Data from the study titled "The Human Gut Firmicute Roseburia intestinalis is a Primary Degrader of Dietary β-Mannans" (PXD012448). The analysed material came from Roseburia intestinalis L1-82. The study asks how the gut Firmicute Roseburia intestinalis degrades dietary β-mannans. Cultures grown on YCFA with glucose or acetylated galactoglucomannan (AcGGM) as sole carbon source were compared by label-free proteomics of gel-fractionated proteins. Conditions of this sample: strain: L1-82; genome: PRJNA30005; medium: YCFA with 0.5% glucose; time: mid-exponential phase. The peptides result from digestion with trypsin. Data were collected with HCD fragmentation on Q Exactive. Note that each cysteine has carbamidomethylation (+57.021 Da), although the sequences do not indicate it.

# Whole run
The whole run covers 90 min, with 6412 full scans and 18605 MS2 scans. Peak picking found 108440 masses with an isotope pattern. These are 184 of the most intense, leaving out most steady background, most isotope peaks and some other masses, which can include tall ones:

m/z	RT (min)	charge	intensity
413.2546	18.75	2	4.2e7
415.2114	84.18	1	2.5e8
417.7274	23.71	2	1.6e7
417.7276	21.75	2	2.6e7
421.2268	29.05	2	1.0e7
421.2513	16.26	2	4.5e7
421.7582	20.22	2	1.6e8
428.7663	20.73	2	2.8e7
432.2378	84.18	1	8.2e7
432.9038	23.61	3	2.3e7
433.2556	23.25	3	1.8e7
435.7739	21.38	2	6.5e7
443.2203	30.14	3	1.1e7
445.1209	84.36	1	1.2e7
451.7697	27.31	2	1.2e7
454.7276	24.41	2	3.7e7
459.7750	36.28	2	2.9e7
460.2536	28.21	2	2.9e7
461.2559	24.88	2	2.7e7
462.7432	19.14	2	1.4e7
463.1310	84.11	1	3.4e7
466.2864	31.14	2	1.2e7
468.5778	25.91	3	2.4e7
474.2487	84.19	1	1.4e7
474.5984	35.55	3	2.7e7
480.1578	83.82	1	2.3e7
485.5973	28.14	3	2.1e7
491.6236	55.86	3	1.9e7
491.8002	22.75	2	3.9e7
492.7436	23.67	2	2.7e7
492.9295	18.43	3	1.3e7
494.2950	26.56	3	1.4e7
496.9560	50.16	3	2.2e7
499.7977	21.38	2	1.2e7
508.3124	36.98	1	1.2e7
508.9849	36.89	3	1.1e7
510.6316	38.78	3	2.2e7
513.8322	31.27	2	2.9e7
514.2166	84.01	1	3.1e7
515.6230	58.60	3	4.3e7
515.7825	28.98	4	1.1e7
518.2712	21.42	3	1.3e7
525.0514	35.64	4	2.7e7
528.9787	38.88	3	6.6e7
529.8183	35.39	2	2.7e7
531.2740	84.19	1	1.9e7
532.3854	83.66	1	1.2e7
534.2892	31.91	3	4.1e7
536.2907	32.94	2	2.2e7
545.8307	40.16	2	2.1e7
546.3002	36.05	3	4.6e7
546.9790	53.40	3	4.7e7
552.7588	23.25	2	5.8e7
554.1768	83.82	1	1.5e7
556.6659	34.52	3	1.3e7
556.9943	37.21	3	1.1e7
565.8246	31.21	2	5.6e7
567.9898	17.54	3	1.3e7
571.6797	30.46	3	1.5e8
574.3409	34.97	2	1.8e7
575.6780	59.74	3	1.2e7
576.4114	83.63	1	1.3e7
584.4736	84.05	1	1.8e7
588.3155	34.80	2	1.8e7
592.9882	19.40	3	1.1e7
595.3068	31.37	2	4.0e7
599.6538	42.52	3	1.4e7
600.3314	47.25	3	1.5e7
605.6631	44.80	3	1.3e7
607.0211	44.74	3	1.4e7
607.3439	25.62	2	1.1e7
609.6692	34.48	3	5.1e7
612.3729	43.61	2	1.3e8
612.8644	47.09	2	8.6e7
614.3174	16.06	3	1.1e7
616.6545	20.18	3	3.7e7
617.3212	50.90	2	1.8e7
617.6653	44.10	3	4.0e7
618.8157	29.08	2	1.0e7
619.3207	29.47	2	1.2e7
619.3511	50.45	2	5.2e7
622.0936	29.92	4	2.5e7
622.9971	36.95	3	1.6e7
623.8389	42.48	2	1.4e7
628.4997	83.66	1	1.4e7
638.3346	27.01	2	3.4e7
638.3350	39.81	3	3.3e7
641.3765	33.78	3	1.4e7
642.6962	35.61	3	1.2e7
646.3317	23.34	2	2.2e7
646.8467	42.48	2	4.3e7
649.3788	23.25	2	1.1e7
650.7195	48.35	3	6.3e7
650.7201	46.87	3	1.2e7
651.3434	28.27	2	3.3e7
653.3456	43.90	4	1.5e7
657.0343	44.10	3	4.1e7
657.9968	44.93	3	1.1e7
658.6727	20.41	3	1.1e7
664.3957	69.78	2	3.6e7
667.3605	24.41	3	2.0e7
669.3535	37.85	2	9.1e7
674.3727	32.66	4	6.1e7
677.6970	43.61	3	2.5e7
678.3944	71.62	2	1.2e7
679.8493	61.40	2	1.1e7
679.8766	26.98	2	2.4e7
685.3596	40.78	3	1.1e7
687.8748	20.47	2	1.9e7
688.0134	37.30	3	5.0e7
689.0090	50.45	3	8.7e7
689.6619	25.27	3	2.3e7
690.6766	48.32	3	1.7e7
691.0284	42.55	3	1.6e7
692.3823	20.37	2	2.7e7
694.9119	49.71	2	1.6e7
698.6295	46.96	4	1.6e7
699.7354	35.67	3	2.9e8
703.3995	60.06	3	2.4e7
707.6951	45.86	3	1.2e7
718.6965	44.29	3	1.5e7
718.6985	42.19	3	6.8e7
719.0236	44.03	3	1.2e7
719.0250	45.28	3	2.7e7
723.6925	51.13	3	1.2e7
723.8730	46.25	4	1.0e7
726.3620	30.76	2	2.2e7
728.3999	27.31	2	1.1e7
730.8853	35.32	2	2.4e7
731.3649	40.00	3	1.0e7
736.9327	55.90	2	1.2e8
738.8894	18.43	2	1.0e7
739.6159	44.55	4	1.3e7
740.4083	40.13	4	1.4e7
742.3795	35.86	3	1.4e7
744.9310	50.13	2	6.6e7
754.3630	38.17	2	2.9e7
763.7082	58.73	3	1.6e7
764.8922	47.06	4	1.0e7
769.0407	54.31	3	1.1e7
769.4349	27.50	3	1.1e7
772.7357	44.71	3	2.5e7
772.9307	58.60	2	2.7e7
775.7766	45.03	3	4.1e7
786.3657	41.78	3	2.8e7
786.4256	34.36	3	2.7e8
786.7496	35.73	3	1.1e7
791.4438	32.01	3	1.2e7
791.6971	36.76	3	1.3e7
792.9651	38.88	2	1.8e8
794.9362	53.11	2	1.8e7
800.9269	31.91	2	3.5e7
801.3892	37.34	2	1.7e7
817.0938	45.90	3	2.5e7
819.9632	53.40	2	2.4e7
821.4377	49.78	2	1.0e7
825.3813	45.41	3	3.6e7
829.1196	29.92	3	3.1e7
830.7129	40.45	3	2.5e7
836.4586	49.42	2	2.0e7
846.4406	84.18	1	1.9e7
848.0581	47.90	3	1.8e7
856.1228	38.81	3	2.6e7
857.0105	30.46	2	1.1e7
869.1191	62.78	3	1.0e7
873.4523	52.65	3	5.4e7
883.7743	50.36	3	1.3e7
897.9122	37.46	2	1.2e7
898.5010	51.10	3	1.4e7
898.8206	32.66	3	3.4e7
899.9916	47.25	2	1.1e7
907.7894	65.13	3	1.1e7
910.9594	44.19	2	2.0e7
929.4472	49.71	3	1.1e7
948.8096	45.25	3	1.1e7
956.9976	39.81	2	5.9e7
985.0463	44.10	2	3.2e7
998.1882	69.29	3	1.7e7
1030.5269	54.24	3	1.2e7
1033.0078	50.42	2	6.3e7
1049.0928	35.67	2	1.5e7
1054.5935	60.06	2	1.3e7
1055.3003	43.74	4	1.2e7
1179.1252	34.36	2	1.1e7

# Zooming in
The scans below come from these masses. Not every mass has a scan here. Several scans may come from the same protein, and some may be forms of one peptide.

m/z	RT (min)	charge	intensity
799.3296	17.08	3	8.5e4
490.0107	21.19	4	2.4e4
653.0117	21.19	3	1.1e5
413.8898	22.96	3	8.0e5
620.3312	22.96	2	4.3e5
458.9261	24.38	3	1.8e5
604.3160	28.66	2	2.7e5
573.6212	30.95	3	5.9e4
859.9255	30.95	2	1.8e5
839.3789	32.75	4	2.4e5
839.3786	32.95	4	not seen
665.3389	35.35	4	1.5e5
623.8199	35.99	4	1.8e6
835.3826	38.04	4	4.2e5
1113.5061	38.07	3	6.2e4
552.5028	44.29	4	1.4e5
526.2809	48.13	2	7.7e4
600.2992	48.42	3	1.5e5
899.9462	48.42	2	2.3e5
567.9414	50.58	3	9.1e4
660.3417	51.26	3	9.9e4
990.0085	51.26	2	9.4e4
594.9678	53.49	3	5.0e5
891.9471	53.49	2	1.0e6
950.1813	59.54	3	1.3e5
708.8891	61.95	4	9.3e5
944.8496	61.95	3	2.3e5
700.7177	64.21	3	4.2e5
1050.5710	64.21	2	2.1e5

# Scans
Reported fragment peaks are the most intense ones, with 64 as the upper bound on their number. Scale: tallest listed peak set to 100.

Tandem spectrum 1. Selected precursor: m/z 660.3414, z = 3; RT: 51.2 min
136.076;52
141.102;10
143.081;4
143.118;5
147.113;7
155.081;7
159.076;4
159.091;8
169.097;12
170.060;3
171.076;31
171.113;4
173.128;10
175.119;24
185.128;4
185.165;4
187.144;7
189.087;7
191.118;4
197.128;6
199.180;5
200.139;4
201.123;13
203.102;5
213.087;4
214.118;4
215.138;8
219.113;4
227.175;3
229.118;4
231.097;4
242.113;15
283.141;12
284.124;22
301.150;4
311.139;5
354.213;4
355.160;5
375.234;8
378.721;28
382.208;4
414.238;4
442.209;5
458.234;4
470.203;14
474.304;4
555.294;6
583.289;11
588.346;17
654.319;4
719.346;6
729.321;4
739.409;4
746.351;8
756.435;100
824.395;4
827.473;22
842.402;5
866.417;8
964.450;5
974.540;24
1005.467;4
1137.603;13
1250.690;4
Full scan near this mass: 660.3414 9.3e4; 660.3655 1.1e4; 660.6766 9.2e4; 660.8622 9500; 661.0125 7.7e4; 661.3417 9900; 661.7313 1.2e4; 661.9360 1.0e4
Matched peaks: Imm-Y at 136.076, AP-CO internal at 141.102, PG internal at 155.081, Imm-W at 159.091, AP internal at 169.097, b2-H2O at 171.076, VT-CO internal at 173.128, y1 at 175.119, b2 at 189.087, FA-CO internal at 191.118, VT internal at 201.123, NV internal at 214.118, FA internal at 219.113, b3-H2O at 242.113, PAN internal at 283.141, PGE internal at 284.124, YF internal at 311.139, APGE internal at 355.160, y3 at 375.234, y7 2+ at 378.721, PANV internal at 382.208, y8 2+ at 414.238, PGEW internal at 470.203, y4 at 474.304, PGEWL internal at 583.289, y5 at 588.346, b7 at 729.321, y7-NH3 at 739.409, PGEWLY internal at 746.351, y7 at 756.435, b8-H2O at 824.395, y8 at 827.473, b8 at 842.402, y9 at 974.540, b9 at 1005.467, y10 at 1137.603, y11 at 1250.690
Plausible peptides:
1. STAPGEWLYFAPANVTVR 0.99
From: Uncharacterized protein (RIL182_03338, C7GF25)

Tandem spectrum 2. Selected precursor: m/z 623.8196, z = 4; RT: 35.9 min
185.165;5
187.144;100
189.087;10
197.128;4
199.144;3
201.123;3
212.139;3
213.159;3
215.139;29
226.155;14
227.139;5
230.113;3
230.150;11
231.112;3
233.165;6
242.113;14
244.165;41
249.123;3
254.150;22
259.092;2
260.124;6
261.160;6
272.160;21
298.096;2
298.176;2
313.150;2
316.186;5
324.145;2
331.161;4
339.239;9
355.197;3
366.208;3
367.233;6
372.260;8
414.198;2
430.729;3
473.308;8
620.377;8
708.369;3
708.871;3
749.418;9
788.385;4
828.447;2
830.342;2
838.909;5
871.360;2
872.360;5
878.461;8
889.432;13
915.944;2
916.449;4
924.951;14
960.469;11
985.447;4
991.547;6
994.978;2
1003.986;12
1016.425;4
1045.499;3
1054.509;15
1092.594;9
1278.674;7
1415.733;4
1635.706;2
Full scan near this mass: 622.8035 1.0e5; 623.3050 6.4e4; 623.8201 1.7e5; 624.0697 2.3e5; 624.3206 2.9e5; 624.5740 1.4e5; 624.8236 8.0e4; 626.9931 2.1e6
Matched peaks: IT-CO internal at 187.144, TS internal at 189.087, IT-H2O internal at 197.128, TK-H2O internal at 212.139, IT internal at 215.139, y2-H2O at 226.155, y2-NH3 at 227.139, SAA internal at 230.113, TK internal at 230.150, FT-H2O internal at 231.112, TSA-H2O internal at 242.113, y2 at 244.165, FT internal at 249.123, b3-H2O at 254.150, EE internal at 259.092, TSA internal at 260.124, b3 at 272.160, CH internal at 298.096, TIT-H2O internal at 298.176, TIT internal at 316.186, HW internal at 324.145, TSAA internal at 331.161, y6-H2O 2+ at 366.208, b4-H2O at 367.233, y3 at 372.260, y7-H2O 2+ at 430.729, y4 at 473.308, y5 at 620.377, y11 2+ at 708.369, y11 2+ iso1 at 708.871, y6 at 749.418, y12 2+ at 788.385, y13 2+ at 838.909, y7 at 878.461, y14 2+ at 889.432, y15-H2O 2+ at 915.944, y15-H2O 2+ iso1 at 916.449, y15 2+ at 924.951, y16 2+ at 960.469, y8 at 991.547, y17-H2O 2+ at 994.978, y17 2+ at 1003.986, y18-H2O 2+ at 1045.499, y18 2+ at 1054.509, y9 at 1092.594, y10 at 1278.674, y11 at 1415.733
Plausible peptides:
1. GITITSAATTCHWTLEEFTKPK 0.99
From: Elongation factor G (fusA_2, A0AAQ2UI20)

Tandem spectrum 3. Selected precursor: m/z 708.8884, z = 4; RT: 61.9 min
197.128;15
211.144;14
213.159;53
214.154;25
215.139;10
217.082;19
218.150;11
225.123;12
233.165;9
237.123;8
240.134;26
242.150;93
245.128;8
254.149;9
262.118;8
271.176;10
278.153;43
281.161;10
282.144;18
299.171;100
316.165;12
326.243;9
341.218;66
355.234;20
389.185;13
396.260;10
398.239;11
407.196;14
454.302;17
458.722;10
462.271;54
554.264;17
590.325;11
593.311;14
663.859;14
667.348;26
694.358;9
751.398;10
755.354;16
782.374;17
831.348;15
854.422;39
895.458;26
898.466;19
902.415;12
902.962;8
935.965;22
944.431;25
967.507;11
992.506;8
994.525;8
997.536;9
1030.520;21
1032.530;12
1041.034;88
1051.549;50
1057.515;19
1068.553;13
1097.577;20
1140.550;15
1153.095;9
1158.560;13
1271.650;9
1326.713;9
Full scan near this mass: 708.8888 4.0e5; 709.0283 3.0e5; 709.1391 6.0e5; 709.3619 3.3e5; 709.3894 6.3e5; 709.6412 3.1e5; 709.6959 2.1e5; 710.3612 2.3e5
Matched peaks: LP internal at 211.144, IV internal at 213.159, LQ-CO internal at 214.154, LQ internal at 242.150, a3 at 271.176, y2 at 278.153, b3-H2O at 281.161, b3-NH3 at 282.144, b3 at 299.171, IVL internal at 326.243, VLQ internal at 341.218, LQL internal at 355.234, y3-H2O at 389.185, PIGK internal at 396.260, b4 at 398.239, y3 at 407.196, IVLQ internal at 454.302, y4 at 554.264, y10 2+ at 590.325, y11 2+ at 663.859, y5 at 667.348, y18 3+ at 694.358, y6 at 782.374, y7 at 895.458, y16 2+ at 935.965, y17 2+ at 992.506, y8 at 994.525, y18-NH3 2+ at 1032.530, y18 2+ at 1041.034, y9 at 1051.549, y19 2+ at 1097.577, y20-NH3 2+ at 1153.095, y11 at 1326.713
Plausible peptides:
1. NAIVLQLPIGKEDDFKGVIDLFEMK 0.99
From: Elongation factor G (fusA_2, A0AAQ2UI20)
Probably co-isolated: TDEEARELLTLFNMPFAK (3+), giving b2 at 217.082, y2 at 218.150, y4 at 462.271, y5 at 593.311, b7 at 831.348, y7 at 854.422, b8 at 944.431, y8 at 967.507, b9 at 1057.515, y9 at 1068.553, b10 at 1158.560, b11 at 1271.650

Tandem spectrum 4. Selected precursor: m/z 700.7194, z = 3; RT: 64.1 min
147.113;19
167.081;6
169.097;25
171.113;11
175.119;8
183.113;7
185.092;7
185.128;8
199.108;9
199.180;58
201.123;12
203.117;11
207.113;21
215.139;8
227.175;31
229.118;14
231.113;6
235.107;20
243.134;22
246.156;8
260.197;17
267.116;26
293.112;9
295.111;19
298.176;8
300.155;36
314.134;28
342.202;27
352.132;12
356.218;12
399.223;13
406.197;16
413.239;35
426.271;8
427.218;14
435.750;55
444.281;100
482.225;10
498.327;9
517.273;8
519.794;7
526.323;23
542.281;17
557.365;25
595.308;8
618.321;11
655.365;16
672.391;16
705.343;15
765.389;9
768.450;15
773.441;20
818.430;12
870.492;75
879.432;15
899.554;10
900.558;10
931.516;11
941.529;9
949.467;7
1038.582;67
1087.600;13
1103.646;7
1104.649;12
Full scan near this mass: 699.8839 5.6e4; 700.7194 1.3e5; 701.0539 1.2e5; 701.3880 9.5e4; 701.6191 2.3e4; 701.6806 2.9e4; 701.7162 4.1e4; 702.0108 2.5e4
Matched peaks: y1 at 147.113, PS-H2O internal at 167.081, PA internal at 169.097, PT-CO internal at 171.113, SI-H2O internal at 183.113, PS internal at 185.092, AI internal at 185.128, PT internal at 199.108, a2 at 199.180, SI internal at 201.123, IE-CO internal at 215.139, b2 at 227.175, LD internal at 229.118, IE internal at 243.134, y2 at 260.197, YM-CO internal at 267.116, EY internal at 293.112, YM internal at 295.111, IPS internal at 298.176, LDA internal at 300.155, PTD internal at 314.134, b3 at 342.202, IIE internal at 356.218, IEY internal at 406.197, b4 at 413.239, y4-H2O at 426.271, PTDI internal at 427.218, y8 2+ at 435.750, y4 at 444.281, PAPTD internal at 482.225, a5 at 498.327, y10 2+ at 519.794, b5 at 526.323, y5 at 557.365, PAPTDI internal at 595.308, y6-NH3 at 655.365, y6 at 672.391, b7 at 768.450, y7 at 773.441, y8 at 870.492, b8 at 931.516, y9 at 941.529, y10 at 1038.582
Plausible peptides:
1. LLDAIIEYMPAPTDIPSIK 0.99
From: Elongation factor G (fusA_2, A0AAQ2UI20)

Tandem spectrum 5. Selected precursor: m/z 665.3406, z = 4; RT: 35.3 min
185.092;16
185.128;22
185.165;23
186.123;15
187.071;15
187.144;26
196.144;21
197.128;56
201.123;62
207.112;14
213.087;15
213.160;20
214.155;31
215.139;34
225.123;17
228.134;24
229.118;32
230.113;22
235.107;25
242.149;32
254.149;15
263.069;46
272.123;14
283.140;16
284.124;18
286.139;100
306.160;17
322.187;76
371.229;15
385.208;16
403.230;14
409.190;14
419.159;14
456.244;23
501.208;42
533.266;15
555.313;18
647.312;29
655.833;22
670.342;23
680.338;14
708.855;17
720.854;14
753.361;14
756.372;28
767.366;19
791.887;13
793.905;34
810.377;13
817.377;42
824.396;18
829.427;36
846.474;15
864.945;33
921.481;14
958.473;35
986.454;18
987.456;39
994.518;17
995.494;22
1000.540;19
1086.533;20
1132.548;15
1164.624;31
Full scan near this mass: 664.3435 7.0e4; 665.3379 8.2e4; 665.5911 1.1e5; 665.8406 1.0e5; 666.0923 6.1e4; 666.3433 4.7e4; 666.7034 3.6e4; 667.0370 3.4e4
Matched peaks: no assignments
Plausible peptides: no confident match

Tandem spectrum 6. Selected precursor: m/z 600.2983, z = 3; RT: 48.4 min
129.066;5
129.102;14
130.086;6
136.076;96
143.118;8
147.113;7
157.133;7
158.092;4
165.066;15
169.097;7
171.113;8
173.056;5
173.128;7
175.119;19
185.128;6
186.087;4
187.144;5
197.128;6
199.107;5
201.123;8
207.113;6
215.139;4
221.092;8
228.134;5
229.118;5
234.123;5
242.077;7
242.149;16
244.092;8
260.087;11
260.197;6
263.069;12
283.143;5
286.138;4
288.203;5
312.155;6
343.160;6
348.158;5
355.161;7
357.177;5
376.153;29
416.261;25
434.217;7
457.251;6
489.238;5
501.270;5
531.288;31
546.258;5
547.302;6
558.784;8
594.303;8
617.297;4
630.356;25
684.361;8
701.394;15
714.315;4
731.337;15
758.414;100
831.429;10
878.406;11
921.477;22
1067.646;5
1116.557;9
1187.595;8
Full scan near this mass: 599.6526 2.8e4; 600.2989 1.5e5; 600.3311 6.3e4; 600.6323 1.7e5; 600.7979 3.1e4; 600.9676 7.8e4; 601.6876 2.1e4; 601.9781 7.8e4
Matched peaks: GA internal at 129.066, Imm-Y at 136.076, LG-CO internal at 143.118, y1-NH3 at 158.092, LG internal at 171.113, y1 at 175.119, AN internal at 186.087, DI-CO internal at 201.123, YG internal at 221.092, GAV internal at 228.134, DI internal at 229.118, QI internal at 242.149, DQ internal at 244.092, b2 at 263.069, AVD internal at 286.138, y2 at 288.203, b3-CH4SO at 312.155, VDQ internal at 343.160, a3 at 348.158, DQI internal at 357.177, b3 at 376.153, y3 at 416.261, b4 at 489.238, y4 at 531.288, b5 at 546.258, b6 at 617.297, y5 at 630.356, y6-NH3 at 684.361, y6 at 701.394, b7-NH3 at 714.315, b7 at 731.337, y7 at 758.414, b8 at 878.406, y8 at 921.477
Plausible peptides:
1. M(+15.99)DILGANFYGAVDQIR 0.99
From: Elongation factor G (fusA_2, A0AAQ2UI20)

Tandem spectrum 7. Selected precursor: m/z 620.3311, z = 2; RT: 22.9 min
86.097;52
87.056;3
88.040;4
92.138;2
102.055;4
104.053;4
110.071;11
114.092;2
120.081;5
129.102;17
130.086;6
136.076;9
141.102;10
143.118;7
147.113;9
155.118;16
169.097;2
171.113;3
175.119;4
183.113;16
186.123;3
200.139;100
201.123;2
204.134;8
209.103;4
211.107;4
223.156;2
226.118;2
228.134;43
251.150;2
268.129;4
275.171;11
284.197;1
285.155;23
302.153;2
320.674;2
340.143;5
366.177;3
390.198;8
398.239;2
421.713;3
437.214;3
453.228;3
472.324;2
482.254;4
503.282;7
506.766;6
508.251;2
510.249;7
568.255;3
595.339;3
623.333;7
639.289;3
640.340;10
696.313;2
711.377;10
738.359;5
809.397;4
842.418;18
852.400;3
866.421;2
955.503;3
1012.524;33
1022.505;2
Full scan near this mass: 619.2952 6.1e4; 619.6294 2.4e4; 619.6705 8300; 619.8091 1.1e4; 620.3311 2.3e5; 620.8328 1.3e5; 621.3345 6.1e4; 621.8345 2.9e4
Matched peaks: Imm-L/I at 86.097, a1 at 87.056, Imm-D at 88.040, Imm-M at 104.053, Imm-H at 110.071, y1-H2O at 129.102, y1-NH3 at 130.086, IG-CO internal at 143.118, y1 at 147.113, IG internal at 171.113, y2-H2O at 186.123, a2 at 200.139, y2 at 204.134, AH internal at 209.103, b2-NH3 at 211.107, HI-CO internal at 223.156, b2 at 228.134, HI internal at 251.150, b3-NH3 at 268.129, y3 at 275.171, IGI internal at 284.197, b3 at 285.155, GIM internal at 302.153, y6 2+ at 320.674, MAH internal at 340.143, HID internal at 366.177, y4 at 390.198, b4 at 398.239, y8 2+ at 421.713, AHID internal at 437.214, IMAH internal at 453.228, y5 at 503.282, y10 2+ at 506.766, b10-NH3 2+ at 510.249, y6 at 640.340, y7 at 711.377, y8 at 842.418, y9 at 955.503, y10 at 1012.524
Plausible peptides:
1. NIGIMAHIDAGK 0.99
From: Elongation factor G (fusA_2, A0AAQ2UI20)

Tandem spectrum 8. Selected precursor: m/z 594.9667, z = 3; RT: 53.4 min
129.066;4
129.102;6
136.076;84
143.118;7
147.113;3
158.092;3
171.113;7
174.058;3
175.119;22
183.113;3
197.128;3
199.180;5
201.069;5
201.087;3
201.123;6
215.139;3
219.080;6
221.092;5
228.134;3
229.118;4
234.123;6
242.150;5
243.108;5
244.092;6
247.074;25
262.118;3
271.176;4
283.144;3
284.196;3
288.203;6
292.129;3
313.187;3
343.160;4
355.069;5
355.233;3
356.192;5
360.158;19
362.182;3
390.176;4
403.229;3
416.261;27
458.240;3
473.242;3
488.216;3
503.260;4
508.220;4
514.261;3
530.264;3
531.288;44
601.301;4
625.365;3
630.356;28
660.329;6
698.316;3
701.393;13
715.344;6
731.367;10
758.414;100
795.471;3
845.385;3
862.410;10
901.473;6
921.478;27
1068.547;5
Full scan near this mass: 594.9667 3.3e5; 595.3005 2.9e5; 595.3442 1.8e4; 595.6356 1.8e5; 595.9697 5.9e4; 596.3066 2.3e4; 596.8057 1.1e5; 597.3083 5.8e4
Compared with scan 6, the neutral mass is about 15.99 Da lighter. Shared peaks include that scan's y1, y2, y3, y4, y5, y6, y7 and y8. Shifted by that mass: that scan's b2 to 247.074, b3 to 360.158, b4 to 473.242, b5 to 530.264, b6 to 601.301.
Matched peaks: GA internal at 129.066, Imm-Y at 136.076, LG-CO internal at 143.118, y1-NH3 at 158.092, LG internal at 171.113, y1 at 175.119, DI-CO internal at 201.123, a2 at 219.080, YG internal at 221.092, GAV internal at 228.134, DI internal at 229.118, NF-CO internal at 234.123, QI internal at 242.150, GAN internal at 243.108, DQ internal at 244.092, b2 at 247.074, NF internal at 262.118, y2-NH3 at 271.176, ILG internal at 284.196, y2 at 288.203, YGA internal at 292.129, VDQ internal at 343.160, ILGA internal at 355.233, LGAN internal at 356.192, b3 at 360.158, GANF internal at 390.176, y3 at 416.261, b4 at 473.242, y4-NH3 at 514.261, b5 at 530.264, y4 at 531.288, b6 at 601.301, y5 at 630.356, b7-NH3 at 698.316, y6 at 701.393, b7 at 715.344, y7 at 758.414, b8-NH3 at 845.385, b8 at 862.410, y8 at 921.478, y9 at 1068.547
Plausible peptides:
1. MDILGANFYGAVDQIR 0.99
From: Elongation factor G (fusA_2, A0AAQ2UI20)

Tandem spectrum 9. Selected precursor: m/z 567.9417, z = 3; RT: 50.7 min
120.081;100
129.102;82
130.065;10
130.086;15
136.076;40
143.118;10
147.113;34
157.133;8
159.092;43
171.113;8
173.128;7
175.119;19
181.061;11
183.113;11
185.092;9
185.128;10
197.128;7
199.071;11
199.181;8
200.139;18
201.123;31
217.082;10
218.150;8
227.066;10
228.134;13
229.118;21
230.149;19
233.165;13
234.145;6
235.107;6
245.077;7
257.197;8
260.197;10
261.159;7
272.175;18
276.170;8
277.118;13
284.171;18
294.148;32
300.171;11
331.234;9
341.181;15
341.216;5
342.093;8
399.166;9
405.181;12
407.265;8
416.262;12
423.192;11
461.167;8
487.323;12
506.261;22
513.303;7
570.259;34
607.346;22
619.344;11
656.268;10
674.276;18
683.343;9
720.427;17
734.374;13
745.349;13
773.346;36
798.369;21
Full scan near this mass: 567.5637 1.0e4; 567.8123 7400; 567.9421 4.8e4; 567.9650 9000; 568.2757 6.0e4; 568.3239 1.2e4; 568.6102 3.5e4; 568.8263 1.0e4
Matched peaks: Imm-F at 120.081, y1-H2O at 129.102, y1-NH3 at 130.086, y1 at 147.113, a2 at 217.082, b2-H2O at 227.066, y2-CH4SO at 230.149, b2 at 245.077, y2 at 294.148, b3-H2O at 342.093, y3-H2O at 405.181, y3 at 423.192, y4-CH4SO at 506.261, y4 at 570.259, y5-CH4SO at 619.344, b6-H2O at 674.276, y5 at 683.343, y6-CH4SO at 734.374, b7-H2O at 773.346, y6 at 798.369
Plausible peptides:
1. EDDFKGVIDLFEM(+15.99)K 0.99
From: Elongation factor G (fusA_2, A0AAQ2UI20)

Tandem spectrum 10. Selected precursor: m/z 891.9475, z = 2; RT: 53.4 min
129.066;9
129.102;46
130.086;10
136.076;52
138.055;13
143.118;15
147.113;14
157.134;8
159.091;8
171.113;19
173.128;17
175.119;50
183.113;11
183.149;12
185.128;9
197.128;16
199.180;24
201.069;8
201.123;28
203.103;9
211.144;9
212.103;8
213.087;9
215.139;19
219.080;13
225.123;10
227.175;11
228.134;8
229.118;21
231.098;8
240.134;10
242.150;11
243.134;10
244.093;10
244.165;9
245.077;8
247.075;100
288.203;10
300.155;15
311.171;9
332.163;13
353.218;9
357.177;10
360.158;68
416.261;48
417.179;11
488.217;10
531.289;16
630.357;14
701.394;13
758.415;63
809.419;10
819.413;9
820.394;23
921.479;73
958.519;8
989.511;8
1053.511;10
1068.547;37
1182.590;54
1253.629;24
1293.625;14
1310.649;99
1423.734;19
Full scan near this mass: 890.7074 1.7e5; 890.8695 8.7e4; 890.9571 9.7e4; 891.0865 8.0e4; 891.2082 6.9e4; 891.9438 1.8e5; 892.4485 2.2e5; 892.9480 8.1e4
Same neutral mass as scan 8, at another charge and at about the same time. Shared peaks include scan 8's y2, y3, y4, y5, y6, y7, y8 and y9.
Matched peaks: GA internal at 129.066, Imm-Y at 136.076, LG-CO internal at 143.118, LG internal at 171.113, y1 at 175.119, IL-CO internal at 199.180, DI-CO internal at 201.123, a2 at 219.080, IL internal at 227.175, GAV internal at 228.134, DI internal at 229.118, QI internal at 242.150, DQ internal at 244.093, b2 at 247.075, y2 at 288.203, a3 at 332.163, DQI internal at 357.177, b3 at 360.158, y3 at 416.261, y4 at 531.289, y5 at 630.357, y6 at 701.394, y7 at 758.415, y8 at 921.479, y9 at 1068.547, y10 at 1182.590, y11 at 1253.629, y12-NH3 at 1293.625, y12 at 1310.649, y13 at 1423.734
Plausible peptides:
1. MDILGANFYGAVDQIR 0.99
From: Elongation factor G (fusA_2, A0AAQ2UI20)

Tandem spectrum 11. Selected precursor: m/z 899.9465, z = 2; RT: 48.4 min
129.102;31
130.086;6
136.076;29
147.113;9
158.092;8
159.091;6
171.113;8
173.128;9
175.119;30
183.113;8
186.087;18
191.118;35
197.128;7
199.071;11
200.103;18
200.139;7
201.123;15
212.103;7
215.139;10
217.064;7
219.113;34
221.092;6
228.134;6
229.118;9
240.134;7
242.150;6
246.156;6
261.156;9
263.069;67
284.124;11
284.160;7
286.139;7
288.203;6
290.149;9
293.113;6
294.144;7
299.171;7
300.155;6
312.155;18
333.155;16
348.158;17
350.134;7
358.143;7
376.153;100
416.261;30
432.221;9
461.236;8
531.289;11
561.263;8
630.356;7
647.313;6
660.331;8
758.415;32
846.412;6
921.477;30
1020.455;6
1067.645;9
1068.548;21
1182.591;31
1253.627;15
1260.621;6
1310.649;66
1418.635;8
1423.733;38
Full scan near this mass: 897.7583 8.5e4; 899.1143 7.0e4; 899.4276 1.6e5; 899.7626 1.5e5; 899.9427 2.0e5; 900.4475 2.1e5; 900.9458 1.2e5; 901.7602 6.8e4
The same neutral mass as scan 6, in a different charge state and at about the same time. The peaks in common include scan 6's b3, y1, y2, y3, y4, y5, y7 and y8.
Matched peaks: Imm-Y at 136.076, y1-NH3 at 158.092, LG internal at 171.113, y1 at 175.119, AN internal at 186.087, b2-CH4SO at 199.071, DI-CO internal at 201.123, YG internal at 221.092, GAV internal at 228.134, DI internal at 229.118, QI internal at 242.150, b2 at 263.069, AVD internal at 286.139, y2 at 288.203, b3-CH4SO at 312.155, ANF internal at 333.155, a3 at 348.158, b3-H2O at 358.143, b3 at 376.153, y3 at 416.261, y4 at 531.289, y5 at 630.356, y12-NH3 2+ at 647.313, y7 at 758.415, y8 at 921.477, y9 at 1068.548, y10 at 1182.591, y11 at 1253.627, y12 at 1310.649, y13 at 1423.733
Plausible peptides:
1. M(+15.99)DILGANFYGAVDQIR 0.99
From: Elongation factor G (fusA_2, A0AAQ2UI20)

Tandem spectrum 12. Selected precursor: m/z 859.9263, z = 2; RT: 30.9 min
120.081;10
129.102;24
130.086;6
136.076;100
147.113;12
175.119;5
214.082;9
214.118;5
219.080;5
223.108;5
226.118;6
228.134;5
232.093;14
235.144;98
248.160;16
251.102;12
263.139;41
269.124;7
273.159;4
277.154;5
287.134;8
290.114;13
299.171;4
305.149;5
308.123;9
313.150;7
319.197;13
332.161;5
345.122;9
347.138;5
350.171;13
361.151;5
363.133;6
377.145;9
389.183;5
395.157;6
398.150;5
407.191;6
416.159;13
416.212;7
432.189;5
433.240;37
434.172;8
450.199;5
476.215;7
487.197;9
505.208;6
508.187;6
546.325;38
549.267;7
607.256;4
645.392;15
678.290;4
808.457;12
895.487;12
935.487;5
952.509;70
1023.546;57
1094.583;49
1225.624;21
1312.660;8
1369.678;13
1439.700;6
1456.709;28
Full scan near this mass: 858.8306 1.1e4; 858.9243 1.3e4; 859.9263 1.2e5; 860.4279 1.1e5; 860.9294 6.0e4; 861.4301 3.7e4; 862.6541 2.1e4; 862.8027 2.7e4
Matched peaks: y1-H2O at 129.102, y1-NH3 at 130.086, Imm-Y at 136.076, y1 at 147.113, SGS-H2O internal at 214.082, SM internal at 219.080, YS-CO internal at 223.108, LN internal at 228.134, SGS internal at 232.093, a2 at 235.144, y2 at 248.160, YS internal at 251.102, b2 at 263.139, NAT-H2O internal at 269.124, NAT internal at 287.134, YSG-H2O internal at 290.114, LNA internal at 299.171, YSG internal at 308.123, y3 at 319.197, b3-H2O at 332.161, GSMA internal at 347.138, b3 at 350.171, SMAA internal at 361.151, SGSM internal at 363.133, b4-H2O at 389.183, YSGS internal at 395.157, b4 at 407.191, y4-NH3 at 416.212, y4 at 433.240, b5-H2O at 476.215, y5 at 546.325, b6-H2O at 607.256, y6 at 645.392, b7-H2O at 678.290, y7 at 808.457, y8 at 895.487, y9-NH3 at 935.487, y9 at 952.509, y10 at 1023.546, y11 at 1094.583, y12 at 1225.624, y13 at 1312.660, y14 at 1369.678, y15 at 1456.709
Plausible peptides:
1. VYSGSMAAGSYVLNATK 0.99
From: Elongation factor G (fusA_2, A0AAQ2UI20)

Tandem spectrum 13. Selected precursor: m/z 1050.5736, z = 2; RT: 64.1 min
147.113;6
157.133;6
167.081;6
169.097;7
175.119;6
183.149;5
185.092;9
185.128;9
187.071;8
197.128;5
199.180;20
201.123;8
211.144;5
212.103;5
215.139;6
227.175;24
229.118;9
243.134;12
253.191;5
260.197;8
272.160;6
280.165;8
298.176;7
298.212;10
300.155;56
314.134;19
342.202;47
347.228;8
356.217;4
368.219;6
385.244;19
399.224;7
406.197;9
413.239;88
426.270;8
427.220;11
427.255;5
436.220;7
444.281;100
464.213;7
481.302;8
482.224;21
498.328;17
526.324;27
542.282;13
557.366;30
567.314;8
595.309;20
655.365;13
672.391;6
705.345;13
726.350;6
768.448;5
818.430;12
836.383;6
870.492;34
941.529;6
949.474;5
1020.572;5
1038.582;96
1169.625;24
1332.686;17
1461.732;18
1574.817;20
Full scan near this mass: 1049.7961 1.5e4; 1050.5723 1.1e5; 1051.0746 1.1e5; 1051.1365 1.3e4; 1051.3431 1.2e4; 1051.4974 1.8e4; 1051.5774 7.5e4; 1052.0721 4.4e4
Same neutral mass as scan 4, at another charge and at about the same time. Recurring here: that scan's y1, y2, y4, y5, y6, y8, y9 and y10.
Matched peaks: y1 at 147.113, AI-CO internal at 157.133, PS-H2O internal at 167.081, PA internal at 169.097, IP-CO internal at 183.149, PS internal at 185.092, AI internal at 185.128, DA internal at 187.071, a2 at 199.180, SI internal at 201.123, IP internal at 211.144, IE-CO internal at 215.139, b2 at 227.175, LD internal at 229.118, IE internal at 243.134, y2 at 260.197, IPS-H2O internal at 280.165, IPS internal at 298.176, AII internal at 298.212, LDA internal at 300.155, PTD internal at 314.134, b3 at 342.202, y3 at 347.228, IIE internal at 356.217, a4 at 385.244, IEY internal at 406.197, b4 at 413.239, y4-H2O at 426.270, PTDI internal at 427.220, y4-NH3 at 427.255, y4 at 444.281, PAPTD internal at 482.224, a5 at 498.328, b5 at 526.324, y5 at 557.366, PAPTDI internal at 595.309, y6-NH3 at 655.365, y6 at 672.391, b7 at 768.448, y8 at 870.492, y9 at 941.529, y10-H2O at 1020.572, y10 at 1038.582, y11 at 1169.625, y12 at 1332.686, y13 at 1461.732, y14 at 1574.817
Plausible peptides:
1. LLDAIIEYMPAPTDIPSIK 0.99
From: Elongation factor G (fusA_2, A0AAQ2UI20)

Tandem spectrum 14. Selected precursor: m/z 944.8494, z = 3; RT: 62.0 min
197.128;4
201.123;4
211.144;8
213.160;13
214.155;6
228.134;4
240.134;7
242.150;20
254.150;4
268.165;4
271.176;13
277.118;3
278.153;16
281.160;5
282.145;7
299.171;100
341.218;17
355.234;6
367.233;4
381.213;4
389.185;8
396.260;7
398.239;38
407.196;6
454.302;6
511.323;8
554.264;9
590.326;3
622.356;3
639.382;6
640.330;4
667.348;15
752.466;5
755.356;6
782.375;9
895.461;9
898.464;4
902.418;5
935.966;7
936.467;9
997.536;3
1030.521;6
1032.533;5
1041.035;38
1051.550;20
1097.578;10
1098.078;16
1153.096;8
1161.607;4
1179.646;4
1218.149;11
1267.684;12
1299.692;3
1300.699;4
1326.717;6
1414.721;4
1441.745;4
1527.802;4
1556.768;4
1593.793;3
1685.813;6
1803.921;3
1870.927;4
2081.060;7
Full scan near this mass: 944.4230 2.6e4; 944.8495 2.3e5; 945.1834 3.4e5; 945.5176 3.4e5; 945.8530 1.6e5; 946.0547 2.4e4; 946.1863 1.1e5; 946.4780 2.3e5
The same neutral mass as scan 3, in a different charge state and at about the same time. Shared peaks include that scan's y6, y7, y9, y10 2+, y11, y16 2+, y18 2+ and y19 2+.
Matched peaks: LP internal at 211.144, IV internal at 213.160, LQ-CO internal at 214.155, LQ internal at 242.150, PIG internal at 268.165, a3 at 271.176, FE internal at 277.118, y2 at 278.153, b3-H2O at 281.160, b3-NH3 at 282.145, b3 at 299.171, VLQ internal at 341.218, LQL internal at 355.234, b4-NH3 at 381.213, y3-H2O at 389.185, PIGK internal at 396.260, b4 at 398.239, y3 at 407.196, IVLQ internal at 454.302, b5 at 511.323, y4 at 554.264, y10 2+ at 590.326, b6-NH3 at 622.356, b6 at 639.382, PIGKED internal at 640.330, y5 at 667.348, b7 at 752.466, y6 at 782.375, y7 at 895.461, y16 2+ at 935.966, y16 2+ iso1 at 936.467, y18 2+ at 1041.035, y9 at 1051.550, y19 2+ at 1097.578, y19 2+ iso1 at 1098.078, y20-NH3 2+ at 1153.096, y20 2+ at 1161.607, y10 at 1179.646, y21 2+ at 1218.149, y22 2+ at 1267.684, y11 at 1326.717, y12 at 1441.745, y13 at 1556.768, y14 at 1685.813, y16 at 1870.927, y18 at 2081.060
Plausible peptides:
1. NAIVLQLPIGKEDDFKGVIDLFEMK 0.99
From: Elongation factor G (fusA_2, A0AAQ2UI20)

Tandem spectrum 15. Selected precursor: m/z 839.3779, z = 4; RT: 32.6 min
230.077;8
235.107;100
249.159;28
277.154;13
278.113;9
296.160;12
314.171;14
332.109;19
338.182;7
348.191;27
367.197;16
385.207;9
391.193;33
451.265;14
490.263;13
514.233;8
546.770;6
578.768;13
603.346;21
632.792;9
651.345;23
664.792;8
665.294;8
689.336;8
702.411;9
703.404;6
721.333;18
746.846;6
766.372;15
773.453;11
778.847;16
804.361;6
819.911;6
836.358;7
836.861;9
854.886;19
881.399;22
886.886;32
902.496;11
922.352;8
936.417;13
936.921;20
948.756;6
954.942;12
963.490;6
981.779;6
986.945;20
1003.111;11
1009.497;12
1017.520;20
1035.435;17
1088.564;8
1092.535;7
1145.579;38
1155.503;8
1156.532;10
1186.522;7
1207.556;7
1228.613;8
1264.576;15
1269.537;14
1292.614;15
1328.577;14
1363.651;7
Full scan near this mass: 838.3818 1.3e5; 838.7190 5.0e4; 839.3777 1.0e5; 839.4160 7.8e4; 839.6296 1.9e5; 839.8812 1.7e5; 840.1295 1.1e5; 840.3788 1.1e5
Matched peaks: ND internal at 230.077, b2 at 235.107, YI-CO internal at 249.159, YI internal at 277.154, YN internal at 278.113, TDD internal at 332.109, y2 at 338.182, b3 at 348.191, y3 at 451.265, y9-CH4SO 2+ at 546.770, y9 2+ at 578.768, y11-CH4SO 2+ at 632.792, y5 at 651.345, y11 2+ at 664.792, y11 2+ iso1 at 665.294, y12-CH4SO 2+ at 689.336, y12 2+ at 721.333, y13-CH4SO 2+ at 746.846, y6 at 766.372, y13 2+ at 778.847, y14-CH4SO 2+ at 804.361, y14 2+ at 836.358, y14 2+ iso1 at 836.861, y15-CH4SO 2+ at 854.886, y7 at 881.399, y15 2+ at 886.886, y16 2+ at 936.417, y16 2+ iso1 at 936.921, y25 3+ at 948.756, y17-CH4SO 2+ at 954.942, y17 2+ at 986.945, y26 3+ at 1003.111, y8 at 1009.497, y9-CH4SO at 1092.535, b10 at 1155.503, y9 at 1156.532, y21 2+ at 1186.522, y10-CH4SO at 1207.556, y11-CH4SO at 1264.576, b11 at 1269.537, y11 at 1328.577
Plausible peptides:
1. AYIYNDDKGDNITVTDDLGDM(+15.99)KDDAELYR 0.99
From: Elongation factor G (fusA_2, A0AAQ2UI20)
Probably co-isolated: EALAM(+15.99)GADEAVLVTDR (2+), giving b3 at 314.171, b4 at 385.207, y3 at 391.193, y4 at 490.263, y5 at 603.346, y6 at 702.411, y7 at 773.453, y8 at 902.496, y9 at 1017.520, y10 at 1088.564, y11 at 1145.579, y12 at 1292.614, y13 at 1363.651

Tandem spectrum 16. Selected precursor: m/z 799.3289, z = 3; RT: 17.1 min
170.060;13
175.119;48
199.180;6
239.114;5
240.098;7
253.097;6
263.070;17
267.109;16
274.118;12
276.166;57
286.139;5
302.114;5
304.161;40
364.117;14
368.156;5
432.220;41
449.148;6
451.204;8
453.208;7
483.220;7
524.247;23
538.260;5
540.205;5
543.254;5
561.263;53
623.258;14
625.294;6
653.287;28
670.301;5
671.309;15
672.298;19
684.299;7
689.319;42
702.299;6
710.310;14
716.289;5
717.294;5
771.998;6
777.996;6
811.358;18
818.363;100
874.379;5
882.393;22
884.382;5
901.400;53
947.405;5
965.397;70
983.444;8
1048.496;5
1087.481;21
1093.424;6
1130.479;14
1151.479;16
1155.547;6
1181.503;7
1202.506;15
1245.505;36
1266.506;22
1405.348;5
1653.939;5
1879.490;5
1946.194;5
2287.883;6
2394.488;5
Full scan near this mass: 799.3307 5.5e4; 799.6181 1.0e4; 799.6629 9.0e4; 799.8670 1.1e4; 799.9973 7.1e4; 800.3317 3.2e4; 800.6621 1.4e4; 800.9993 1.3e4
Matched peaks: y1 at 175.119, TH internal at 239.114, M(+15.99)D internal at 263.070, HE internal at 267.109, DW-CO internal at 274.118, b3 at 286.139, DW internal at 302.114, y2 at 304.161, TM(+15.99)D internal at 364.117, THE internal at 368.156, y3 at 432.220, M(+15.99)DW internal at 449.148, b10-H2O 2+ at 483.220, b5 at 524.247, y4-H2O at 543.254, y4 at 561.263, b12 2+ at 623.258, a6 at 625.294, b6 at 653.287, y5-H2O at 671.309, y5-NH3 at 672.298, y5 at 689.319, b7 at 710.310, b13 2+ at 716.289, precursor-CH4SO 3+ at 777.996, b8 at 811.358, y6 at 818.363, b9 at 882.393, y7-CH4SO at 901.400, y7 at 965.397, b10 at 983.444, y8-CH4SO at 1087.481, b11 at 1130.479, y8 at 1151.479, b12-CH4SO at 1181.503, y9-CH4SO at 1202.506, b12 at 1245.505, y9 at 1266.506
Plausible peptides:
1. IGDTHEGTATM(+15.99)DWM(+15.99)EQEQER 0.99
From: Elongation factor G (fusA_2, A0AAQ2UI20)

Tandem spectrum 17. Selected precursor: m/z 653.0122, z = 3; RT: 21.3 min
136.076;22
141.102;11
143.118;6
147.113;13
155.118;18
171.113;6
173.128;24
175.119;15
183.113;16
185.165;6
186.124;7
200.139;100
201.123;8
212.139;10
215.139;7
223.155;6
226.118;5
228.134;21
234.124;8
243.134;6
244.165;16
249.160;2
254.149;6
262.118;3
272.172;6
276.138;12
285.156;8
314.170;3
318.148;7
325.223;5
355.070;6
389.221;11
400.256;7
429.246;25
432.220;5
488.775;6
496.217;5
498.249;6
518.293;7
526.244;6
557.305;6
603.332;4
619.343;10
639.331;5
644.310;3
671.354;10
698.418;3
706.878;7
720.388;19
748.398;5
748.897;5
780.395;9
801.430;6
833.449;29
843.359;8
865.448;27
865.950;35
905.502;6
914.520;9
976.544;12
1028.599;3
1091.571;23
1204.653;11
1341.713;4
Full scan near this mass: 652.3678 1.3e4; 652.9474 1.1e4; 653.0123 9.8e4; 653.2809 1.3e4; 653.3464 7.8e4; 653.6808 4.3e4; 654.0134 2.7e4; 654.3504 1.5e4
Relative to scan 7, the neutral mass is about 717.37 Da heavier. Recurring here: scan 7's b2 and b3. Moved by the same mass, divided by the ion's charge: scan 7's y8 2+ to 780.395 (y14 2+ here), y10 2+ to 865.448 (y16 2+ here).
Matched peaks: IG-CO internal at 143.118, IG internal at 171.113, y1 at 175.119, GK internal at 186.124, a2 at 200.139, TL internal at 215.139, b2 at 228.134, b3 at 285.156, GIM(+15.99) internal at 318.148, y9 2+ at 488.775, y4 at 518.293, y5 at 619.343, y12 2+ at 671.354, y13 2+ at 706.878, y6 at 720.388, y14-CH4SO 2+ at 748.398, y14-CH4SO 2+ iso1 at 748.897, y14 2+ at 780.395, y16-CH4SO 2+ at 833.449, y16 2+ at 865.448, y16 2+ iso1 at 865.950, y8 at 905.502, y9 at 976.544, y10 at 1091.571, y11 at 1204.653, y12 at 1341.713
Plausible peptides:
1. NIGIM(+15.99)AHIDAGKTTLTER 0.99
From: Elongation factor G (fusA_2, A0AAQ2UI20)

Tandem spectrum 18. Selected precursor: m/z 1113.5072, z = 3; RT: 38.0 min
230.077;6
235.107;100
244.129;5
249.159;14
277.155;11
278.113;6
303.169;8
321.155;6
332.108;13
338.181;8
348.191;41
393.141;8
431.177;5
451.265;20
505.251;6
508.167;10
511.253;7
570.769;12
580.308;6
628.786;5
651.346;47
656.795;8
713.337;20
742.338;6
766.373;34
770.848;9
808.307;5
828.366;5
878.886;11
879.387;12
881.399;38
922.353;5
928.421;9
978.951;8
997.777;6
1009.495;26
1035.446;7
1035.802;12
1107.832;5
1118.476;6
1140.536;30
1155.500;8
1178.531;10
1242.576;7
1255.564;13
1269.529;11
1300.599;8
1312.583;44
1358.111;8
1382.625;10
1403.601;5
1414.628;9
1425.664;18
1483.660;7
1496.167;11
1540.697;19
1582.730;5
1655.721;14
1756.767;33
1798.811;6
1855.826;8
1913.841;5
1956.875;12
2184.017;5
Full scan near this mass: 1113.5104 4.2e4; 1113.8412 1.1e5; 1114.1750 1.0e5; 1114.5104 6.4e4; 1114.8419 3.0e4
Against scan 15, the neutral mass is about 15.98 Da lighter. The peaks in common include that scan's b10, b11, y2, y3, y5, y6, y7 and y8. Moved by the same mass, divided by the ion's charge: scan 15's y9 to 1140.536, y9 2+ to 570.769, y11 to 1312.583, y11 2+ to 656.795, y12 2+ to 713.337.
Matched peaks: ND internal at 230.077, b2 at 235.107, DK internal at 244.129, YI-CO internal at 249.159, YI internal at 277.155, YN internal at 278.113, y2-NH3 at 321.155, TDD internal at 332.108, y2 at 338.181, b3 at 348.191, YND internal at 393.141, VTDD internal at 431.177, y3 at 451.265, y8 2+ at 505.251, YNDD internal at 508.167, b4 at 511.253, y9 2+ at 570.769, y4 at 580.308, y5 at 651.346, y11 2+ at 656.795, y12 2+ at 713.337, b13 2+ at 742.338, y6 at 766.373, y13 2+ at 770.848, y14 2+ at 828.366, y15 2+ at 878.886, y15 2+ iso1 at 879.387, y7 at 881.399, y16 2+ at 928.421, y17 2+ at 978.951, y26 3+ at 997.777, y8 at 1009.495, precursor-NH3 3+ at 1107.832, y9 at 1140.536, b10 at 1155.500, y21 2+ at 1178.531, y22 2+ at 1242.576, y10 at 1255.564, b11 at 1269.529, y11 at 1312.583, b12 at 1382.625, y25 2+ at 1414.628, y12 at 1425.664, b13 at 1483.660, y26 2+ at 1496.167, y13 at 1540.697, b14 at 1582.730, y14 at 1655.721, y15 at 1756.767, b16 at 1798.811, y16 at 1855.826, b17 at 1913.841, y17 at 1956.875, y19 at 2184.017
Plausible peptides:
1. AYIYNDDKGDNITVTDDLGDMKDDAELYR 0.99
From: Elongation factor G (fusA_2, A0AAQ2UI20)

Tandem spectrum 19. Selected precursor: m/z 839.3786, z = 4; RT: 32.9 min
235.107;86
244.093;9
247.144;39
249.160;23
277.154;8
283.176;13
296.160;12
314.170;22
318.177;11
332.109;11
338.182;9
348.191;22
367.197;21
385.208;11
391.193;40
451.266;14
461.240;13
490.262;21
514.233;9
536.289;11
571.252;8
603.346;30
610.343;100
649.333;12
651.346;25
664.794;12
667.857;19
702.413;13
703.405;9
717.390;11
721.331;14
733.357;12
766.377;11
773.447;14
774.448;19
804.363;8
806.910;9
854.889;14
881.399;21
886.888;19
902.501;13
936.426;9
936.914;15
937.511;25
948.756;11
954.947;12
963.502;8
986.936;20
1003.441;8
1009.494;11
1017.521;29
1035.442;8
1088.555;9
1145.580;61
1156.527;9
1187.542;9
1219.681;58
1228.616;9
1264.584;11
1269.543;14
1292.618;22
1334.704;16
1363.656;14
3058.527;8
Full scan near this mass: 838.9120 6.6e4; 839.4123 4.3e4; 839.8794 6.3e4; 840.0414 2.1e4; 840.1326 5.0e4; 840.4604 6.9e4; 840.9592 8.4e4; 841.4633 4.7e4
The same precursor as scan 15 and at about the same time. Shared peaks include scan 15's y8, y9, y11 2+, y12 2+, y15 2+, y16 2+, y17 2+ and y25 3+.
Matched peaks: b2 at 235.107, AEL-H2O internal at 296.160, AEL internal at 314.170, TDD internal at 332.109, y2 at 338.182, b3 at 348.191, y3 at 451.266, y5 at 651.346, y11 2+ at 664.794, y12 2+ at 721.331, y6 at 766.377, y15-CH4SO 2+ at 854.889, y7 at 881.399, y15 2+ at 886.888, y16 2+ at 936.426, y25 3+ at 948.756, y17-CH4SO 2+ at 954.947, y17 2+ at 986.936, y8 at 1009.494, y9 at 1156.527, y11-CH4SO at 1264.584, b11 at 1269.543
Plausible peptides:
1. AYIYNDDKGDNITVTDDLGDM(+15.99)KDDAELYR 0.99
From: Elongation factor G (fusA_2, A0AAQ2UI20)

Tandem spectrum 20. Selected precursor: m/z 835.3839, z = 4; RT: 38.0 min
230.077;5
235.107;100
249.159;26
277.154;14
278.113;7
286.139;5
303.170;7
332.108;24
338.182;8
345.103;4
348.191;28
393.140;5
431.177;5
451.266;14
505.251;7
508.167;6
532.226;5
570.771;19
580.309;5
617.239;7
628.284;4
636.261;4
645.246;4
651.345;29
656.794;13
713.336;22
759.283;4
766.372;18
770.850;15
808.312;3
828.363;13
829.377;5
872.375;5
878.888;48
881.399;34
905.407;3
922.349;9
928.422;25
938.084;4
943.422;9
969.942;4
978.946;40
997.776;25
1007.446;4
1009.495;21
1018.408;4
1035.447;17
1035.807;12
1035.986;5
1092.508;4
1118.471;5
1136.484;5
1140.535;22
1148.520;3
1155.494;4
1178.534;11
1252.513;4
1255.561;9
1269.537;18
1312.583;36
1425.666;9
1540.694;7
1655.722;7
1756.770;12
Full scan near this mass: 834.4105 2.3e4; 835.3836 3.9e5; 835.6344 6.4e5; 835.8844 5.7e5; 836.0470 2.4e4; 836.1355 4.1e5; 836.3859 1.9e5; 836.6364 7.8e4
Same neutral mass as scan 18, in a different charge state and at about the same time. Shared peaks include scan 18's y14, y14 2+, y15, y15 2+, y16 2+, y17 2+, y21 2+ and y26 3+.
Matched peaks: ND internal at 230.077, b2 at 235.107, YI-CO internal at 249.159, YI internal at 277.154, YN internal at 278.113, DLG internal at 286.139, TDD internal at 332.108, y2 at 338.182, NDD internal at 345.103, b3 at 348.191, YND internal at 393.140, VTDD internal at 431.177, y3 at 451.266, y8 2+ at 505.251, YNDD internal at 508.167, y9 2+ at 570.771, y4 at 580.309, y10 2+ at 628.284, y5 at 651.345, y11 2+ at 656.794, y12 2+ at 713.336, y6 at 766.372, y13 2+ at 770.850, y14 2+ at 828.363, y15 2+ at 878.888, y7 at 881.399, y24 3+ at 905.407, y16 2+ at 928.422, y25 3+ at 943.422, y17-H2O 2+ at 969.942, y17 2+ at 978.946, y26 3+ at 997.776, y8 at 1009.495, y19 2+ at 1092.508, y9 at 1140.535, b10 at 1155.494, y21 2+ at 1178.534, b11-NH3 at 1252.513, y10 at 1255.561, b11 at 1269.537, y11 at 1312.583, y12 at 1425.666, y13 at 1540.694, y14 at 1655.722, y15 at 1756.770
Plausible peptides:
1. AYIYNDDKGDNITVTDDLGDMKDDAELYR 0.99
From: Elongation factor G (fusA_2, A0AAQ2UI20)

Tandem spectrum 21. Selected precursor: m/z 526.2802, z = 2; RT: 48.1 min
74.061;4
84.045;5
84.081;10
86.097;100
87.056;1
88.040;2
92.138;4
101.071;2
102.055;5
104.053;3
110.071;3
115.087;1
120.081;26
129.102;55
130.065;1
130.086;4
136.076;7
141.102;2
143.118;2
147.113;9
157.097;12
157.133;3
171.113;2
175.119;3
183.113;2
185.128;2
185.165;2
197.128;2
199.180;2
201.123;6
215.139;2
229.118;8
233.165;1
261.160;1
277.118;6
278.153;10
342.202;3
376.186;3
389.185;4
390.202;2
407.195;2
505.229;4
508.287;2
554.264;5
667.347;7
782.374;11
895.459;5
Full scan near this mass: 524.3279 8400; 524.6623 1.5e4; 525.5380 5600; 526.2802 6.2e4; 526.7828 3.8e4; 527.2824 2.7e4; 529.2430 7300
Relative to scan 3, the neutral mass is about 1780.98 Da lighter. Recurring here: scan 3's y2, y3, y4, y5, y6 and y7.
Matched peaks: Imm-E-H2O at 84.045, Imm-K-NH3 at 84.081, Imm-L/I at 86.097, Imm-D at 88.040, Imm-E at 102.055, Imm-M at 104.053, Imm-F at 120.081, a2 at 129.102, y1-NH3 at 130.086, y1 at 147.113, b2 at 157.097, ID-CO internal at 201.123, ID internal at 229.118, LF-CO internal at 233.165, LF internal at 261.160, FE internal at 277.118, y2 at 278.153, IDL internal at 342.202, DLF internal at 376.186, y3-H2O at 389.185, LFE internal at 390.202, y3 at 407.195, DLFE internal at 505.229, y4 at 554.264, y5 at 667.347, y6 at 782.374, y7 at 895.459
Plausible peptides:
1. GVIDLFEMK 0.99
From: Elongation factor G (fusA_2, A0AAQ2UI20)

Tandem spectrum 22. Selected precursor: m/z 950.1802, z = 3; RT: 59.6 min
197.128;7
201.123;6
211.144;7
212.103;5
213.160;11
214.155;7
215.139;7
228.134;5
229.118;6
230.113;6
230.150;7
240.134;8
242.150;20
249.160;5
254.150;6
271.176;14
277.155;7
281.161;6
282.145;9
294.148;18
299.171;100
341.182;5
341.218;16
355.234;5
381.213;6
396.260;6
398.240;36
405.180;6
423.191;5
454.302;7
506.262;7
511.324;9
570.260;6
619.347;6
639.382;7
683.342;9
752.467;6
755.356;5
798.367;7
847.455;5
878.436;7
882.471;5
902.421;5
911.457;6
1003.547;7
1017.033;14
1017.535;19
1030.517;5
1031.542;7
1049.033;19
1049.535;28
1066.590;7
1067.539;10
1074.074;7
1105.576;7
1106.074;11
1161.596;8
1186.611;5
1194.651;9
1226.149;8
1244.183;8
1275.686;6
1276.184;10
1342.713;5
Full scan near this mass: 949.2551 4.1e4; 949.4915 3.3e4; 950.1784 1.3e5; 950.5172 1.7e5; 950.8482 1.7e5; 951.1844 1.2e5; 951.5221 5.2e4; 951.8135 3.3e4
Against scan 14, the neutral mass is about 15.99 Da heavier. Shared peaks include scan 14's b3, b4, b5, b6 and b7. Moved by the same mass: scan 14's y2 to 294.148, y3 to 423.191, y4 to 570.260, y5 to 683.342, y6 to 798.367.
Matched peaks: ID-CO internal at 201.123, LP internal at 211.144, y3 2+ at 212.103, IV internal at 213.160, LQ-CO internal at 214.155, ID internal at 229.118, y2-CH4SO at 230.150, LQ internal at 242.150, a3 at 271.176, b3-H2O at 281.161, b3-NH3 at 282.145, y2 at 294.148, b3 at 299.171, VLQ internal at 341.218, LQL internal at 355.234, b4-NH3 at 381.213, PIGK internal at 396.260, b4 at 398.240, y3-H2O at 405.180, y3 at 423.191, IVLQ internal at 454.302, y4-CH4SO at 506.262, b5 at 511.324, y4 at 570.260, y5-CH4SO at 619.347, b6 at 639.382, y5 at 683.342, b7 at 752.467, y6 at 798.367, y7-CH4SO at 847.455, y7 at 911.457, y9-CH4SO at 1003.547, y18-CH4SO 2+ at 1017.033, y18-CH4SO 2+ iso1 at 1017.535, y18 2+ at 1049.033, y9-H2O at 1049.535, y9 at 1067.539, y19 2+ at 1105.576, y19 2+ iso1 at 1106.074, y21 2+ at 1226.149, y22 2+ at 1275.686, y22 2+ iso1 at 1276.184, y11 at 1342.713
Plausible peptides:
1. NAIVLQLPIGKEDDFKGVIDLFEM(+15.99)K 0.99
From: Elongation factor G (fusA_2, A0AAQ2UI20)

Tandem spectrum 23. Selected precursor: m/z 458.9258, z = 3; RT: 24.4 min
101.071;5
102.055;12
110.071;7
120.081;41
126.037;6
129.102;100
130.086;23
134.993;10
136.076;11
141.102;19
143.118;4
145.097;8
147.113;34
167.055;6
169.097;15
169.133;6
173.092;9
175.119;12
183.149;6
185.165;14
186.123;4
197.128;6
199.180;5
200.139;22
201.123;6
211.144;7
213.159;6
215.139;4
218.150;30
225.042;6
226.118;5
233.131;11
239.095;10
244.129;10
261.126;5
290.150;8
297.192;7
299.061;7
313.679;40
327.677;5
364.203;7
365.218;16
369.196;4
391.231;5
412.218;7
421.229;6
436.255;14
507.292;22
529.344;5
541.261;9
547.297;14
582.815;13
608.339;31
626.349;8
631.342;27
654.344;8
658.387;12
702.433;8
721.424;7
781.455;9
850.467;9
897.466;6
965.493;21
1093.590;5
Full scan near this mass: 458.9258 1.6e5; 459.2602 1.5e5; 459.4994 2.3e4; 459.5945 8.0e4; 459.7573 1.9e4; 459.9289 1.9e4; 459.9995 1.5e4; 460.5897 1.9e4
Matched peaks: Imm-E at 102.055, Imm-F at 120.081, y1-H2O at 129.102, y1-NH3 at 130.086, PA-CO internal at 141.102, TA-CO internal at 145.097, y1 at 147.113, PA internal at 169.097, TA internal at 173.092, a2 at 183.149, b4-NH3 2+ at 197.128, y2-H2O at 200.139, y2-NH3 at 201.123, b2 at 211.144, IT internal at 215.139, y2 at 218.150, KD internal at 244.129, AAF internal at 290.150, PAK internal at 297.192, b6 2+ at 327.677, y3 at 365.218, PAKD internal at 412.218, y12 3+ at 421.229, y4 at 436.255, y5 at 507.292, PAKDE internal at 541.261, y10 2+ at 547.297, y11 2+ at 582.815, y6 at 608.339, a6 at 626.349, y12 2+ at 631.342, b6 at 654.344, y7 at 721.424, y8 at 850.467, y9 at 965.493, y10 at 1093.590
Plausible peptides:
1. IPAKDEITAAFAK 0.99
From: Uncharacterized protein (RIL182_03338, C7GF25)

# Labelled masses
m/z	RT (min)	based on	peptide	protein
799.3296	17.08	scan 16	IGDTHEGTATM(+15.99)DWM(+15.99)EQEQER	Elongation factor G (A0AAQ2UI20)
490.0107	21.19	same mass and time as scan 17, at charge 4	NIGIM(+15.99)AHIDAGKTTLTER	Elongation factor G (A0AAQ2UI20)
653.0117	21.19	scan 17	NIGIM(+15.99)AHIDAGKTTLTER	Elongation factor G (A0AAQ2UI20)
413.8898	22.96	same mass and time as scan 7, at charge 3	NIGIMAHIDAGK	Elongation factor G (A0AAQ2UI20)
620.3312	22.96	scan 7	NIGIMAHIDAGK	Elongation factor G (A0AAQ2UI20)
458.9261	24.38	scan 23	IPAKDEITAAFAK	Uncharacterized protein (C7GF25)
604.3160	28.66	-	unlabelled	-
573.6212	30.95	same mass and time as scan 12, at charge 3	VYSGSMAAGSYVLNATK	Elongation factor G (A0AAQ2UI20)
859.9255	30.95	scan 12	VYSGSMAAGSYVLNATK	Elongation factor G (A0AAQ2UI20)
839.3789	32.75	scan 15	AYIYNDDKGDNITVTDDLGDM(+15.99)KDDAELYR	Elongation factor G (A0AAQ2UI20)
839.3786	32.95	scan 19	AYIYNDDKGDNITVTDDLGDM(+15.99)KDDAELYR	Elongation factor G (A0AAQ2UI20)
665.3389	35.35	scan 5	unlabelled	-
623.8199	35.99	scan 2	GITITSAATTCHWTLEEFTKPK	Elongation factor G (A0AAQ2UI20)
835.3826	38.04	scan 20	AYIYNDDKGDNITVTDDLGDMKDDAELYR	Elongation factor G (A0AAQ2UI20)
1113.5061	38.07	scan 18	AYIYNDDKGDNITVTDDLGDMKDDAELYR	Elongation factor G (A0AAQ2UI20)
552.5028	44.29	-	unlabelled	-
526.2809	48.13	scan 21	GVIDLFEMK	Elongation factor G (A0AAQ2UI20)
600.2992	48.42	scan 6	M(+15.99)DILGANFYGAVDQIR	Elongation factor G (A0AAQ2UI20)
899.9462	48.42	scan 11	M(+15.99)DILGANFYGAVDQIR	Elongation factor G (A0AAQ2UI20)
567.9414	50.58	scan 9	EDDFKGVIDLFEM(+15.99)K	Elongation factor G (A0AAQ2UI20)
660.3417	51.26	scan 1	STAPGEWLYFAPANVTVR	Uncharacterized protein (C7GF25)
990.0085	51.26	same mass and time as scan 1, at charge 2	STAPGEWLYFAPANVTVR	Uncharacterized protein (C7GF25)
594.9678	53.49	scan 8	MDILGANFYGAVDQIR	Elongation factor G (A0AAQ2UI20)
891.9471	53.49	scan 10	MDILGANFYGAVDQIR	Elongation factor G (A0AAQ2UI20)
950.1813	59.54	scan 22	NAIVLQLPIGKEDDFKGVIDLFEM(+15.99)K	Elongation factor G (A0AAQ2UI20)
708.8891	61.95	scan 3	NAIVLQLPIGKEDDFKGVIDLFEMK	Elongation factor G (A0AAQ2UI20)
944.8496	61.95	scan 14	NAIVLQLPIGKEDDFKGVIDLFEMK	Elongation factor G (A0AAQ2UI20)
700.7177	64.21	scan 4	LLDAIIEYMPAPTDIPSIK	Elongation factor G (A0AAQ2UI20)
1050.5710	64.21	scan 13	LLDAIIEYMPAPTDIPSIK	Elongation factor G (A0AAQ2UI20)

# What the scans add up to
- Scans 1 and 23: 2 peptides of Uncharacterized protein (RIL182_03338, C7GF25). These scans cover residues 15-32 and 70-82 of its 129 residues.
- Scans 2, 3, 4, 6, 7, 8, 9, 10, 11, 12, 13, 14, 15, 16, 17, 18, 19, 20, 21 and 22: 11 peptides of Elongation factor G (fusA_2, A0AAQ2UI20). These scans cover residues 13-30, 41-82, 150-165, 171-224, 283-301 and 341-357 of its 705 residues.